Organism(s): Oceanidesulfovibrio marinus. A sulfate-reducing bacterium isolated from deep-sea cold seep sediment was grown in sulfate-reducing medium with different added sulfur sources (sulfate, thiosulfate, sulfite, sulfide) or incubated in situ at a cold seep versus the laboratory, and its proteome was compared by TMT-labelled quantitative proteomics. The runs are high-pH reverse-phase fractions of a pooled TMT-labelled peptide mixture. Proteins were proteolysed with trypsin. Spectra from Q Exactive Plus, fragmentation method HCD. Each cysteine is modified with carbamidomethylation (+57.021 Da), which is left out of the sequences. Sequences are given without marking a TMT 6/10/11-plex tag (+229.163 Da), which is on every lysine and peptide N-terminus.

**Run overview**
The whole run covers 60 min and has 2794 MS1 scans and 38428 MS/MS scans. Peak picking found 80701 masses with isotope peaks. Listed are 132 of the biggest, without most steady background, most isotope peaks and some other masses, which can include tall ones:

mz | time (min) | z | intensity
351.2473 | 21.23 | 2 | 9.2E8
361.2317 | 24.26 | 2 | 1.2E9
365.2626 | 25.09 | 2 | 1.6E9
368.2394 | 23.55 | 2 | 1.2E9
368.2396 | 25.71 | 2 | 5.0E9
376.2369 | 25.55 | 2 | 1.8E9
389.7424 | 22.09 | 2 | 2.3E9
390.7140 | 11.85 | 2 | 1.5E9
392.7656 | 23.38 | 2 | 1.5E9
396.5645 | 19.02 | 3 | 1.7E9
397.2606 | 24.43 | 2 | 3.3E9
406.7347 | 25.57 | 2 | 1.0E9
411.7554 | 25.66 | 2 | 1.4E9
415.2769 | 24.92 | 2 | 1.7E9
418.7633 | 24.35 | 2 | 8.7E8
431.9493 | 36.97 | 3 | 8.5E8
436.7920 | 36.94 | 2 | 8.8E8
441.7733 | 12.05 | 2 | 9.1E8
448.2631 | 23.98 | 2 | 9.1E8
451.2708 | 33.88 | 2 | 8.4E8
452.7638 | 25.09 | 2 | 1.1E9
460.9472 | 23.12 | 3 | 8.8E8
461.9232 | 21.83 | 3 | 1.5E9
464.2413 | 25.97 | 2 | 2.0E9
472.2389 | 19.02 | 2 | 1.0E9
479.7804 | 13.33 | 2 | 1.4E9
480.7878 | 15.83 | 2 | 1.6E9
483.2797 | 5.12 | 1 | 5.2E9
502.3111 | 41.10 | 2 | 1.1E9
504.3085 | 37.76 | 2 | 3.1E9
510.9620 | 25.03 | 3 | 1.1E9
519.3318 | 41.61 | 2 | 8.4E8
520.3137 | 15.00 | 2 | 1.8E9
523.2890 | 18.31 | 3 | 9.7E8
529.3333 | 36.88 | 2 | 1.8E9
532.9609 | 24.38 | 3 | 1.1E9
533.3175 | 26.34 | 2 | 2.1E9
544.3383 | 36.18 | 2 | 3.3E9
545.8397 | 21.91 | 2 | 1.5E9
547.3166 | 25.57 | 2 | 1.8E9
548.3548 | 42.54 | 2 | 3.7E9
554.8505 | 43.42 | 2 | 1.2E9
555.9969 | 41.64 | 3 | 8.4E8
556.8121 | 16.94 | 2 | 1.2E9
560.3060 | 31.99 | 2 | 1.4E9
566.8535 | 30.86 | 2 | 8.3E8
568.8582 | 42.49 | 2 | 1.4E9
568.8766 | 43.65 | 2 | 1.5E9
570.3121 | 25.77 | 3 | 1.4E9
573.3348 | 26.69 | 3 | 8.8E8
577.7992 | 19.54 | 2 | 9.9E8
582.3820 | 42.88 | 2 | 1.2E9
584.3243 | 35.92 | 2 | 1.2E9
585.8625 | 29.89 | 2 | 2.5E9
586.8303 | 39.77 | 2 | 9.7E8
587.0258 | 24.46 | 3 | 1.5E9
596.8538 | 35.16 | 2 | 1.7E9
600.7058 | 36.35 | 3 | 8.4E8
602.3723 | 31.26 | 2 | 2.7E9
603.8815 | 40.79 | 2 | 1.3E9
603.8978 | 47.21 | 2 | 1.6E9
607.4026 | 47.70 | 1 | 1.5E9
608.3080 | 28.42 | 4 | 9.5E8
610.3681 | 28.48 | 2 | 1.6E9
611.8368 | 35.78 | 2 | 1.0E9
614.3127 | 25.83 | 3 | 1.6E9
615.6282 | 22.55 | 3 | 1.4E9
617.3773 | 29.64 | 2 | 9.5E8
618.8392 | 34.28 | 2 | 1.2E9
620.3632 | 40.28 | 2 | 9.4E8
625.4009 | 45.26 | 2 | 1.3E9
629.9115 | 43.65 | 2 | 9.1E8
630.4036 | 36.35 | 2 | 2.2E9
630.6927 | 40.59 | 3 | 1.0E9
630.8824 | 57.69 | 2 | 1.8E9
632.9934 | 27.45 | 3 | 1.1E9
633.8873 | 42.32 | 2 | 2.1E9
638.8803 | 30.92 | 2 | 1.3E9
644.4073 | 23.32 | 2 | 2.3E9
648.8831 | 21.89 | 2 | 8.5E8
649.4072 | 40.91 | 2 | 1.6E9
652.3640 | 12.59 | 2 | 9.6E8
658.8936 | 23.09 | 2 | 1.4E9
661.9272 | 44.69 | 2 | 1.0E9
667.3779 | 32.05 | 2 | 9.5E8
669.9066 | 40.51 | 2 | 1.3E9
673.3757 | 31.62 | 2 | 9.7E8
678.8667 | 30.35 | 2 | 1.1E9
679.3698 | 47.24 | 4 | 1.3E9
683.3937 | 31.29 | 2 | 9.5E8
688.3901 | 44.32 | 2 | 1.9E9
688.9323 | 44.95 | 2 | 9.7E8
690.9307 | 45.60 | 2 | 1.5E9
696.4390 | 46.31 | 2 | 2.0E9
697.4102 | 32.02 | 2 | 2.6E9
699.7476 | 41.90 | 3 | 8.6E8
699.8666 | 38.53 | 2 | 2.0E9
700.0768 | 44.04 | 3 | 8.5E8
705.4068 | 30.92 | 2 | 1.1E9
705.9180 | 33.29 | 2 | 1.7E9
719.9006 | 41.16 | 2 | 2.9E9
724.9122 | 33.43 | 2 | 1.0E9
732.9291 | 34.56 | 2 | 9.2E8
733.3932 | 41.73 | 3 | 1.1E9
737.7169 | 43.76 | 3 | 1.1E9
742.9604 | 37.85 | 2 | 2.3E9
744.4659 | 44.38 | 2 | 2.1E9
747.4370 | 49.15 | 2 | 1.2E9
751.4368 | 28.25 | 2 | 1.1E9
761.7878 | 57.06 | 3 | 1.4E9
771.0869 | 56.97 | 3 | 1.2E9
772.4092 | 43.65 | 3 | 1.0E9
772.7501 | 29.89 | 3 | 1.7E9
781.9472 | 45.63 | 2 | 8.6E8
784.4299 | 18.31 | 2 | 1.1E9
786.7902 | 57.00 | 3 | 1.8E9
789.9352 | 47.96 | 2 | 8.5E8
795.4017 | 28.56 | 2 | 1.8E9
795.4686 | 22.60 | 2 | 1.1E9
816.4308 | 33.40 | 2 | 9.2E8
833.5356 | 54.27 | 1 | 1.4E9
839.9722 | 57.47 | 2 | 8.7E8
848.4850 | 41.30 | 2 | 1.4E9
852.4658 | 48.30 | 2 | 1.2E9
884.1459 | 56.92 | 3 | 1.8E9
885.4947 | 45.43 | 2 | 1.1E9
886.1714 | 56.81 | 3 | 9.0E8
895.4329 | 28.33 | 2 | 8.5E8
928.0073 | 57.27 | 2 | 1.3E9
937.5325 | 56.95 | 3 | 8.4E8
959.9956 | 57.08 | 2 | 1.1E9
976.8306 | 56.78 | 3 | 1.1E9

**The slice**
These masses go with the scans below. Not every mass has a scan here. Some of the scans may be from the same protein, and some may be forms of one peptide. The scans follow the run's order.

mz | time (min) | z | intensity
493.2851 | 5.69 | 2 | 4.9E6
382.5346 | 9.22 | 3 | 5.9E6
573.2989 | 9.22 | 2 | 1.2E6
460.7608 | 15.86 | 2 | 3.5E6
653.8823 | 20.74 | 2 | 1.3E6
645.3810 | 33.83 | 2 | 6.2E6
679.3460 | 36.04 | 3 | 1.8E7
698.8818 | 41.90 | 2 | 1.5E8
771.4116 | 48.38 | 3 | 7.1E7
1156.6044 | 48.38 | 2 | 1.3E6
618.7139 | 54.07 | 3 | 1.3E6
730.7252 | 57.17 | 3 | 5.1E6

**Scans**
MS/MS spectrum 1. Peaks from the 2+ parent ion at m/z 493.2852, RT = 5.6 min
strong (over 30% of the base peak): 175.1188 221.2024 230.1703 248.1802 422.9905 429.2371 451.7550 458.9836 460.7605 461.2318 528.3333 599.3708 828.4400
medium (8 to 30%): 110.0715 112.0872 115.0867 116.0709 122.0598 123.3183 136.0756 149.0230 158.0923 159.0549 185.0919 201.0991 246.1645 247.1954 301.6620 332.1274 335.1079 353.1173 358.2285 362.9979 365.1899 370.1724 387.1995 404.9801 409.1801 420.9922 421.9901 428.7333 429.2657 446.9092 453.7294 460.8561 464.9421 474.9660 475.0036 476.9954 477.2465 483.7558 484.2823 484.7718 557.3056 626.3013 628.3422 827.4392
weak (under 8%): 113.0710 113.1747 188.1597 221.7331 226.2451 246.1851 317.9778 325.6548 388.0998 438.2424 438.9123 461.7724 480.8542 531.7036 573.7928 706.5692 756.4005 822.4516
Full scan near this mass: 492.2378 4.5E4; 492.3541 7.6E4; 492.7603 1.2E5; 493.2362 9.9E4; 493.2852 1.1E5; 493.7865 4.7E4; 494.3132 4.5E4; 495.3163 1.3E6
Plausible peptides: no reliable match

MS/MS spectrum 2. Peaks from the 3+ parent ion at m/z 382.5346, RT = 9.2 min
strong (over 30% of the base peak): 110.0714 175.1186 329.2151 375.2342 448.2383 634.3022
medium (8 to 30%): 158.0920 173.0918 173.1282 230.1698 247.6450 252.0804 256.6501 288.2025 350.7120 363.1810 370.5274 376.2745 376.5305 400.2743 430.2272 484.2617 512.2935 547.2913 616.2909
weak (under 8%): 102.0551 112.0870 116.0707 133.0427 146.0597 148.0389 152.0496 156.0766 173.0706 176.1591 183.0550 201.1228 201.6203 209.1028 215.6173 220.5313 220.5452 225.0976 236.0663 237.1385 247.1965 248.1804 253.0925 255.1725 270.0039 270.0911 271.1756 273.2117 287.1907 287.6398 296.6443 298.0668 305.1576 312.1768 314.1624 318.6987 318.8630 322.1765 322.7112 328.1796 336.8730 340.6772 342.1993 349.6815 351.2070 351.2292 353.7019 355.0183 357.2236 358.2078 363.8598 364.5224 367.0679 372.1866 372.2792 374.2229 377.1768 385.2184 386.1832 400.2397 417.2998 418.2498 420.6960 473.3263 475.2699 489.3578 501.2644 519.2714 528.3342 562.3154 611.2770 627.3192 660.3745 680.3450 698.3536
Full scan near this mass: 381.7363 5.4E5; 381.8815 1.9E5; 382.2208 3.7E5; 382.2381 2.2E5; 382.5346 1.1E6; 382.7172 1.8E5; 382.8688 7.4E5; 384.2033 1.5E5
Plausible peptides:
1) W(+31.99)ADHSLR	probable
Source protein: Uncharacterized protein (DQK91_06875, A0A6P1ZLS8)
Explained peaks:
175.1186 y1
288.2025 y2
375.2342 y3
512.2935 y4
256.6501 y4²⁺
627.3192 y5
314.1624 y5²⁺
698.3536 y6
349.6815 y6²⁺
448.2383 b1
519.2714 b2
634.3022 b3
386.1832 b4²⁺
158.0920 y1-NH3
271.1756 y2-NH3
357.2236 y3-H2O
358.2078 y3-NH3
247.6450 y4-H2O²⁺
305.1576 y5-H2O²⁺
680.3450 y6-H2O
340.6772 y6-H2O²⁺
501.2644 b2-H2O
616.2909 b3-H2O
377.1768 b4-H2O²⁺
420.6960 b5-H2O²⁺
376.5305 p-H2O³⁺
173.1282 int SL-CO
201.1228 int SL
225.0976 int HS
253.0925 int DH
110.0714 imm H
112.0870 imm R-NH3
230.1698 intact tag

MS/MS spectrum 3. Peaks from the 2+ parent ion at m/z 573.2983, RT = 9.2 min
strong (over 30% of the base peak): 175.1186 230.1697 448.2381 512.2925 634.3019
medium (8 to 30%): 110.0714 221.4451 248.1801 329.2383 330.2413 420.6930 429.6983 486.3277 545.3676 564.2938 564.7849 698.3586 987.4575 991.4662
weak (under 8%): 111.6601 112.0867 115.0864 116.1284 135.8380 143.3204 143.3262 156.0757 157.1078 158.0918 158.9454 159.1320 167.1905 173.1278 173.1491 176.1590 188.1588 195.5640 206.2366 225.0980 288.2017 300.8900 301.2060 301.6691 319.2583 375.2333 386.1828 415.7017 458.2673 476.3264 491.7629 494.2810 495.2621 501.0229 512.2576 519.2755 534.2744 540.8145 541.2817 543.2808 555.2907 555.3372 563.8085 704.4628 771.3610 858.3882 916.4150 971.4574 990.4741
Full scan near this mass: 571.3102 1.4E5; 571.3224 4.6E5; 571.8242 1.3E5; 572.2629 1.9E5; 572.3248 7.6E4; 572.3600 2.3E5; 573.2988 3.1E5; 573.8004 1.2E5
Same neutral mass as scan 2, in a different charge state and at about the same time. The peaks in common include that scan's b2, b3, b4²⁺, y1, y2, y3, y4 and y6.
Plausible peptides:
1) W(+31.99)ADHSLR	probable
Source protein: Uncharacterized protein (DQK91_06875, A0A6P1ZLS8)
Explained peaks:
175.1186 y1
288.2017 y2
375.2333 y3
512.2925 y4
698.3586 y6
448.2381 b1
519.2755 b2
634.3019 b3
771.3610 b4
386.1828 b4²⁺
858.3882 b5
429.6983 b5²⁺
157.1078 y1-H2O
158.0918 y1-NH3
494.2810 y4-H2O
495.2621 y4-NH3
420.6930 b5-H2O²⁺
564.2938 p-H2O²⁺
564.7849 p-NH3²⁺
225.0980 int HS
110.0714 imm H
112.0867 imm R-NH3
230.1697 intact tag

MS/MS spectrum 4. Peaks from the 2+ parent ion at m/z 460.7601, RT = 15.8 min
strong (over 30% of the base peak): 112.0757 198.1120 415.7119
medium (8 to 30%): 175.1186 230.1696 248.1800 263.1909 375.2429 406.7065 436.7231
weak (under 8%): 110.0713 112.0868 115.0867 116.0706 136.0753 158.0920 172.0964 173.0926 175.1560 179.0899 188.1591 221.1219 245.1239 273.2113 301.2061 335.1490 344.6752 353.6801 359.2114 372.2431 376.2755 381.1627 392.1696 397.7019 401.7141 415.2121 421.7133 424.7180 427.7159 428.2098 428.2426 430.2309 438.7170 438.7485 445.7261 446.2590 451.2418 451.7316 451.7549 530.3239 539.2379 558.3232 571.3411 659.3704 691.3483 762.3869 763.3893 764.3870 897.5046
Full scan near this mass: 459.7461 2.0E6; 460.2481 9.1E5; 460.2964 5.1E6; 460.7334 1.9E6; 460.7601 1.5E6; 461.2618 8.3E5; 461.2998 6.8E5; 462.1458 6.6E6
Plausible peptides: no peptide assigned

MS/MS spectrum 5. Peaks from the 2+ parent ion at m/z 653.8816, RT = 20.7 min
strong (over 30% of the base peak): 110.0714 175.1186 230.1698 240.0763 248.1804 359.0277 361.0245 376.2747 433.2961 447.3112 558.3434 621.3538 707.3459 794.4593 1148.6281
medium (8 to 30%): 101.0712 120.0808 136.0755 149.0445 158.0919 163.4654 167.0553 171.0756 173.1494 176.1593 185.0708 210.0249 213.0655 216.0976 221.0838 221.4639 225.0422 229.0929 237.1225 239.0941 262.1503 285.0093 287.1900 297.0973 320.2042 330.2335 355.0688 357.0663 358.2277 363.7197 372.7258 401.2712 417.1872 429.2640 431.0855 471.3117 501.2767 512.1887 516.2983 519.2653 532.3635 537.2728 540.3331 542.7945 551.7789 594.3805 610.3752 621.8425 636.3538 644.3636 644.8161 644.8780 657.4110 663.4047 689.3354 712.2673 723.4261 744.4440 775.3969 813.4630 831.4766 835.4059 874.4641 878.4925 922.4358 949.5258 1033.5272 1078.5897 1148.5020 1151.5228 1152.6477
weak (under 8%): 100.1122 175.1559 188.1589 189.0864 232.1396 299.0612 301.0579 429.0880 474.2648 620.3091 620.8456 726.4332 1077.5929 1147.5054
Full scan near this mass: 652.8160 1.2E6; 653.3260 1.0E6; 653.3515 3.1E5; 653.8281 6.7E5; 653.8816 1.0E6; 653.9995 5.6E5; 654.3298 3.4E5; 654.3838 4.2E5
Plausible peptides:
1) GAASQMVGK	secure
Source protein: MarR family transcriptional regulator (DQK91_10720, A0A6P1ZG03)
Explained peaks:
376.2747 y1
433.2961 y2
532.3635 y3
663.4047 y4
878.4925 y6
949.5258 y7
287.1900 b1
358.2277 b2
429.2640 b3
516.2983 b4
775.3969 b6
874.4641 b7
330.2335 a2
401.2712 a3
644.8780 p-H2O²⁺
101.0712 imm Q
230.1698 intact tag

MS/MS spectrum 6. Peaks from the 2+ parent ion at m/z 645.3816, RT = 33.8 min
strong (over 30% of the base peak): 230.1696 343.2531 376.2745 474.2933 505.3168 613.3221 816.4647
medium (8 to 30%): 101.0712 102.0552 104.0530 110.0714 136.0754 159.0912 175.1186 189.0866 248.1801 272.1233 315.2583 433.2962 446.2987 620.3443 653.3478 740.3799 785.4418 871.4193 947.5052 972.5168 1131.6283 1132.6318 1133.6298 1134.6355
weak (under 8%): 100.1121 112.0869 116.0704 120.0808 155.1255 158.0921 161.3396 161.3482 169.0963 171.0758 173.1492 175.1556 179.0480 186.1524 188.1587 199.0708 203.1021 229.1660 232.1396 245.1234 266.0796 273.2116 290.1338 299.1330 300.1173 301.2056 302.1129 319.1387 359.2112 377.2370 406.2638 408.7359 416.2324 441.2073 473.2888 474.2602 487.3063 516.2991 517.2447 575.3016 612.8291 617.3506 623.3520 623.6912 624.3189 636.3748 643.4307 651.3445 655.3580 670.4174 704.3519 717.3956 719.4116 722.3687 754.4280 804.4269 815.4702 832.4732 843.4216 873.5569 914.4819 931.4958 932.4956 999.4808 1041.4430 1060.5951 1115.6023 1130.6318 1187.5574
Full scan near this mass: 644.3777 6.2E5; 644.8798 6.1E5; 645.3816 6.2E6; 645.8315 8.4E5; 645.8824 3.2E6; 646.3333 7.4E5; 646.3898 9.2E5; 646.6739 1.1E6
Plausible peptides:
1) LMPVDEK	secure
Source protein: Uncharacterized protein (DQK91_06875, A0A6P1ZLS8)
Explained peaks:
376.2745 y1
505.3168 y2
620.3443 y3
719.4116 y4
816.4647 y5
408.7359 y5²⁺
947.5052 y6
474.2602 y6²⁺
343.2531 b1
474.2933 b2
670.4174 b4
785.4418 b5
914.4819 b6
487.3063 y2-H2O
315.2583 a1
446.2987 a2
636.3748 p-H2O²⁺
102.0552 imm E
104.0530 imm M
230.1696 intact tag

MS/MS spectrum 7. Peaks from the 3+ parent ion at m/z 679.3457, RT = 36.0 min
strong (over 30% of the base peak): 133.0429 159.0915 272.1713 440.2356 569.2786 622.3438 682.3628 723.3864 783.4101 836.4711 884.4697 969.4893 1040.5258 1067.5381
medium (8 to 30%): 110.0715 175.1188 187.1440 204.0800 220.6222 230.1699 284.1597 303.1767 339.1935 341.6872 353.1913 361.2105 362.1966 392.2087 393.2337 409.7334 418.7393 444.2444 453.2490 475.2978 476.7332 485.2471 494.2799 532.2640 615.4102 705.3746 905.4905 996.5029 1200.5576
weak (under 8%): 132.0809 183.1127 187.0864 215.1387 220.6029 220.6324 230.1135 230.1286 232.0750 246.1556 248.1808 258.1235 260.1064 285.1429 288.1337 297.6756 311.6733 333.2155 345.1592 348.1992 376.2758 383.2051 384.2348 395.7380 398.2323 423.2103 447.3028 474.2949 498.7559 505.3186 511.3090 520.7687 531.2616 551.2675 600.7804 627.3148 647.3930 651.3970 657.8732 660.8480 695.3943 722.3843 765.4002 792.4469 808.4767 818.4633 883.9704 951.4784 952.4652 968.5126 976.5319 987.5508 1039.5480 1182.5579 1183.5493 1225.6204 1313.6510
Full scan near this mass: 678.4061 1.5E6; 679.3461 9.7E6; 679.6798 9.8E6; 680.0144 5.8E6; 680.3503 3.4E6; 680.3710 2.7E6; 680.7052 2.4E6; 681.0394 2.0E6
Plausible peptides:
1) YTQTLCAWTLEHGAR	secure
Source protein: ADP-L-glycero-D-manno-heptose-6-epimerase (rfaD, A0ABX6NHY5)
Explained peaks:
175.1188 y1
246.1556 y2
303.1767 y3
440.2356 y4
220.6222 y4²⁺
569.2786 y5
285.1429 y5²⁺
682.3628 y6
341.6872 y6²⁺
783.4101 y7
392.2087 y7²⁺
969.4893 y8
485.2471 y8²⁺
1040.5258 y9
520.7687 y9²⁺
1200.5576 y10
600.7804 y10²⁺
1313.6510 y11
393.2337 b1
494.2799 b2
622.3438 b3
723.3864 b4
836.4711 b5
996.5029 b6
1067.5381 b7
423.2103 y4-NH3
551.2675 y5-H2O
765.4002 y7-H2O
383.2051 y7-H2O²⁺
951.4784 y8-H2O
952.4652 y8-NH3
476.7332 y8-NH3²⁺
705.3746 b4-H2O
818.4633 b5-H2O
695.3943 a4
808.4767 a5
968.5126 a6
1039.5480 a7
187.1440 int TL-CO
204.0800 int CA-CO
215.1387 int TL
230.1135 int TQ
230.1286 int AW-CO
232.0750 int CA
258.1235 int AW
288.1337 int WT
345.1592 int LCA
444.2444 int TQTL
110.0715 imm H
133.0429 imm C(cam)
159.0915 imm W
230.1699 intact tag

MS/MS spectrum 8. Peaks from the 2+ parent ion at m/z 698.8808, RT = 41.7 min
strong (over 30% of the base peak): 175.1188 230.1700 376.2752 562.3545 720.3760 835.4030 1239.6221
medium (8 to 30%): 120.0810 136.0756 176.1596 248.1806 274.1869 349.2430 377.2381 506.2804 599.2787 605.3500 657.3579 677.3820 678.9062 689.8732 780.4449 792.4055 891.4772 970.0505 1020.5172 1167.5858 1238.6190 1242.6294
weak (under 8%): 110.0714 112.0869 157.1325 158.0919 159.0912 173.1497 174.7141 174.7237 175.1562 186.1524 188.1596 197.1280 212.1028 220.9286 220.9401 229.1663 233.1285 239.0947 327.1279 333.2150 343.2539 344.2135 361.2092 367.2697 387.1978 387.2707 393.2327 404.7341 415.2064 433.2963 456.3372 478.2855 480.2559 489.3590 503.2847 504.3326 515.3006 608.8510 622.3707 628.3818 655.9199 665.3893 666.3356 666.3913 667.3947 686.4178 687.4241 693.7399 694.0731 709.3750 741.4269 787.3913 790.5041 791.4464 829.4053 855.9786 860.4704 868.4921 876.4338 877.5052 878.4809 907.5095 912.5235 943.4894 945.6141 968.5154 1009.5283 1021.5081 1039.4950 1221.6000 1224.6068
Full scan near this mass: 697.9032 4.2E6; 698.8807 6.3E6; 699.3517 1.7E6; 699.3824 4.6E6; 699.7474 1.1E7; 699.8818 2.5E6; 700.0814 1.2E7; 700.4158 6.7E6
Plausible peptides:
1) FEVDDWK	secure
Source protein: Uncharacterized protein (DQK91_06875, A0A6P1ZLS8)
Explained peaks:
376.2752 y1
562.3545 y2
677.3820 y3
792.4055 y4
891.4772 y5
1020.5172 y6
377.2381 b1
506.2804 b2
605.3500 b3
720.3760 b4
835.4030 b5
349.2430 a1
478.2855 a2
689.8732 p-H2O²⁺
120.0810 imm F
159.0912 imm W
230.1700 intact tag

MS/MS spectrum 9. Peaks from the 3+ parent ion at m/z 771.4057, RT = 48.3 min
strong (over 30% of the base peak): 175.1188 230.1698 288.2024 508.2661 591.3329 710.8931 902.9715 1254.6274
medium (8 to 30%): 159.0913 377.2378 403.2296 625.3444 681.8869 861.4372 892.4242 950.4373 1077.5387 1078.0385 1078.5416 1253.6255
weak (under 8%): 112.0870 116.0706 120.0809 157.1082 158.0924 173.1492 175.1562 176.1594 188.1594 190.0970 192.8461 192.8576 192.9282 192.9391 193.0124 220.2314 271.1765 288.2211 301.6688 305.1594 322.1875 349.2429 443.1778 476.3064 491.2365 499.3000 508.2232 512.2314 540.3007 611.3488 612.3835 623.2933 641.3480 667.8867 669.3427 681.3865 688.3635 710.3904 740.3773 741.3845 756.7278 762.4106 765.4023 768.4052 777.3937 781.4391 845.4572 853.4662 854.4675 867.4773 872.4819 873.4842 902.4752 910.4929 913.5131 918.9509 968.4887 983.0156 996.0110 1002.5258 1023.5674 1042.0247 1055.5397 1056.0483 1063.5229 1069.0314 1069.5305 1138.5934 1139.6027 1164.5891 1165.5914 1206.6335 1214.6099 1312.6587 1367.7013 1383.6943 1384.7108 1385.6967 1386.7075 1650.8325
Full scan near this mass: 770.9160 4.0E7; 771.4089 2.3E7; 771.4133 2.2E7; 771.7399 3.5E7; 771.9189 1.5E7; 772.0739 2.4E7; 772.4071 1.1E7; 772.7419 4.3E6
Plausible peptides:
1) FVDGEDKLPTEDWFR	secure
Source protein: Uncharacterized protein (DQK91_06875, A0A6P1ZLS8)
Explained peaks:
175.1188 y1
322.1875 y2
508.2661 y3
623.2933 y4
950.4373 y7
1063.5229 y8
710.8931 y9²⁺
768.4052 y10²⁺
861.4372 y12²⁺
918.9509 y13²⁺
968.4887 y14²⁺
377.2378 b1
476.3064 b2
591.3329 b3
777.3937 b5
892.4242 b6
625.3444 b7²⁺
681.8869 b8²⁺
845.4572 b11²⁺
902.9715 b12²⁺
996.0110 b13²⁺
157.1082 y1-H2O
158.0924 y1-NH3
305.1594 y2-NH3
491.2365 y3-NH3
349.2429 a1
765.4023 p-H2O³⁺
443.1778 int PTED
112.0870 imm R-NH3
120.0809 imm F
159.0913 imm W
230.1698 intact tag
Probable co-eluting peptide: FYEALGIDDIR/2 at m/z 770.92, with y2 288.2024, y3 403.2296, b2 540.3007, b3 669.3427, y6 688.3635, b4 740.3773, b5 853.4662, y8 872.4819, b7 1023.5674, b8 1138.5934, y10 1164.5891, b9 1253.6255

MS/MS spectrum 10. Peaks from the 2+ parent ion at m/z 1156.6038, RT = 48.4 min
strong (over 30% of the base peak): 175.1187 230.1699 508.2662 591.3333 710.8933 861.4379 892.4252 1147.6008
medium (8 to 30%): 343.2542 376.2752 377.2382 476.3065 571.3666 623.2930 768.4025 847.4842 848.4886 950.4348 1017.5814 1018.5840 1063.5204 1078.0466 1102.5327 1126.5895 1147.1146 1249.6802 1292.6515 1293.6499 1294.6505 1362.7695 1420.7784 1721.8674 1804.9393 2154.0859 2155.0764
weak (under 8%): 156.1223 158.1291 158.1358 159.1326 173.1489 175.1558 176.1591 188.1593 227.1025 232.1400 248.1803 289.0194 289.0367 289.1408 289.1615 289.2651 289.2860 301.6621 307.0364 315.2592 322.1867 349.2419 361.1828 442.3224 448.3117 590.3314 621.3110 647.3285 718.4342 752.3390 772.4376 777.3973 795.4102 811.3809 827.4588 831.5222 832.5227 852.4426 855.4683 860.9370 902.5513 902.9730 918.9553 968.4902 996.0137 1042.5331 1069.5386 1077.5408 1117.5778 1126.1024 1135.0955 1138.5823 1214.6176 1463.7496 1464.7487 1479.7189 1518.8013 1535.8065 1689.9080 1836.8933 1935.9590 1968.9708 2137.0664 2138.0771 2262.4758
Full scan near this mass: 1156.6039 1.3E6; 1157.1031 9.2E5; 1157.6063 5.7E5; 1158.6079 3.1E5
The same neutral mass as scan 9, at another charge and at about the same time. The peaks in common include that scan's y4, y7, y8, y9²⁺, y10²⁺, y12²⁺, y13²⁺ and y14²⁺.
Plausible peptides:
1) FVDGEDKLPTEDWFR	secure
Source protein: Uncharacterized protein (DQK91_06875, A0A6P1ZLS8)
Explained peaks:
175.1187 y1
322.1867 y2
508.2662 y3
623.2930 y4
752.3390 y5
950.4348 y7
1063.5204 y8
1420.7784 y9
710.8933 y9²⁺
1535.8065 y10
768.4025 y10²⁺
1721.8674 y12
861.4379 y12²⁺
1836.8933 y13
918.9553 y13²⁺
1935.9590 y14
968.4902 y14²⁺
377.2382 b1
476.3065 b2
591.3333 b3
777.3973 b5
892.4252 b6
1249.6802 b7
1362.7695 b8
1689.9080 b11
1804.9393 b12
902.9730 b12²⁺
996.0137 b13²⁺
2138.0771 b14
1069.5386 b14²⁺
349.2419 a1
448.3117 a2
1147.6008 p-H2O²⁺
230.1699 intact tag
Probable co-eluting peptide: IVEFLADGCLDKEEGR/2 at m/z 1155.12, with y2 232.1400, y3 361.1828, b2 442.3224, b3 571.3666, b4 718.4342, b5 831.5222, y5 847.4842, b6 902.5513, b7 1017.5814, y9 1292.6515

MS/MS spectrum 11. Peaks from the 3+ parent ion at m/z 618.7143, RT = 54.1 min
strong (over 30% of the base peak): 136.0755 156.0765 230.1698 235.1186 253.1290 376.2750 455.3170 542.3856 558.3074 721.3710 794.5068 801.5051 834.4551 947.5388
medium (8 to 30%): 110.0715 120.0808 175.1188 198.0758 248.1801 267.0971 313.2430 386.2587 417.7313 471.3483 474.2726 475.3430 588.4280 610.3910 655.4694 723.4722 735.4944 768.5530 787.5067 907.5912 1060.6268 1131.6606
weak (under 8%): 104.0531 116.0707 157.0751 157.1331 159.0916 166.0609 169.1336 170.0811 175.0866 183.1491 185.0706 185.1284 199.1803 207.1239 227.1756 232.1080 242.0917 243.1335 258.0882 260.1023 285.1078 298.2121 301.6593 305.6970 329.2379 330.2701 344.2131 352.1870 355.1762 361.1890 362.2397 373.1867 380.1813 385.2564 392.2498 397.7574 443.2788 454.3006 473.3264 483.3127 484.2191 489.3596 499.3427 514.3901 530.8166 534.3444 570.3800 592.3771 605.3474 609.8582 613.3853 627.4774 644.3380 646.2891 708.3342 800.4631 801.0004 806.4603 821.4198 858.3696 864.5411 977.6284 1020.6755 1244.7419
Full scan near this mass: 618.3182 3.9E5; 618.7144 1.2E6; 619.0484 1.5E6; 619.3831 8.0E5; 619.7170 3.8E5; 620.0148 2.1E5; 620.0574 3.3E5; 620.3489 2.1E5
Plausible peptides: unassigned

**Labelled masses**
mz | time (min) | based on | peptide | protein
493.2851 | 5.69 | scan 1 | not assigned | -
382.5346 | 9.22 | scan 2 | W(+31.99)ADHSLR | Uncharacterized protein (A0A6P1ZLS8)
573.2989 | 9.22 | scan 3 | W(+31.99)ADHSLR | Uncharacterized protein (A0A6P1ZLS8)
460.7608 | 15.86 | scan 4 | not assigned | -
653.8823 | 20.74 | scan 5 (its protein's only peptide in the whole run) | GAASQMVGK | MarR family transcriptional regulator (A0A6P1ZG03) (rests on one peptide)
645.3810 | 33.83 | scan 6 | LMPVDEK | Uncharacterized protein (A0A6P1ZLS8)
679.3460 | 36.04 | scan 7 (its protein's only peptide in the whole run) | YTQTLCAWTLEHGAR | rfaD (rests on one peptide)
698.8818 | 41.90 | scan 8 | FEVDDWK | Uncharacterized protein (A0A6P1ZLS8)
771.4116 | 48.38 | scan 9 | FVDGEDKLPTEDWFR | Uncharacterized protein (A0A6P1ZLS8)
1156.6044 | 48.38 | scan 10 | FVDGEDKLPTEDWFR | Uncharacterized protein (A0A6P1ZLS8)
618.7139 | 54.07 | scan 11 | not assigned | -
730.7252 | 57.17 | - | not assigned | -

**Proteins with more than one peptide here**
- Scans 2, 3, 6, 8, 9 and 10: 4 peptides of Uncharacterized protein (DQK91_06875, A0A6P1ZLS8). These scans cover residues 76-82, 89-103, 185-191 and 195-201 of its 340 residues.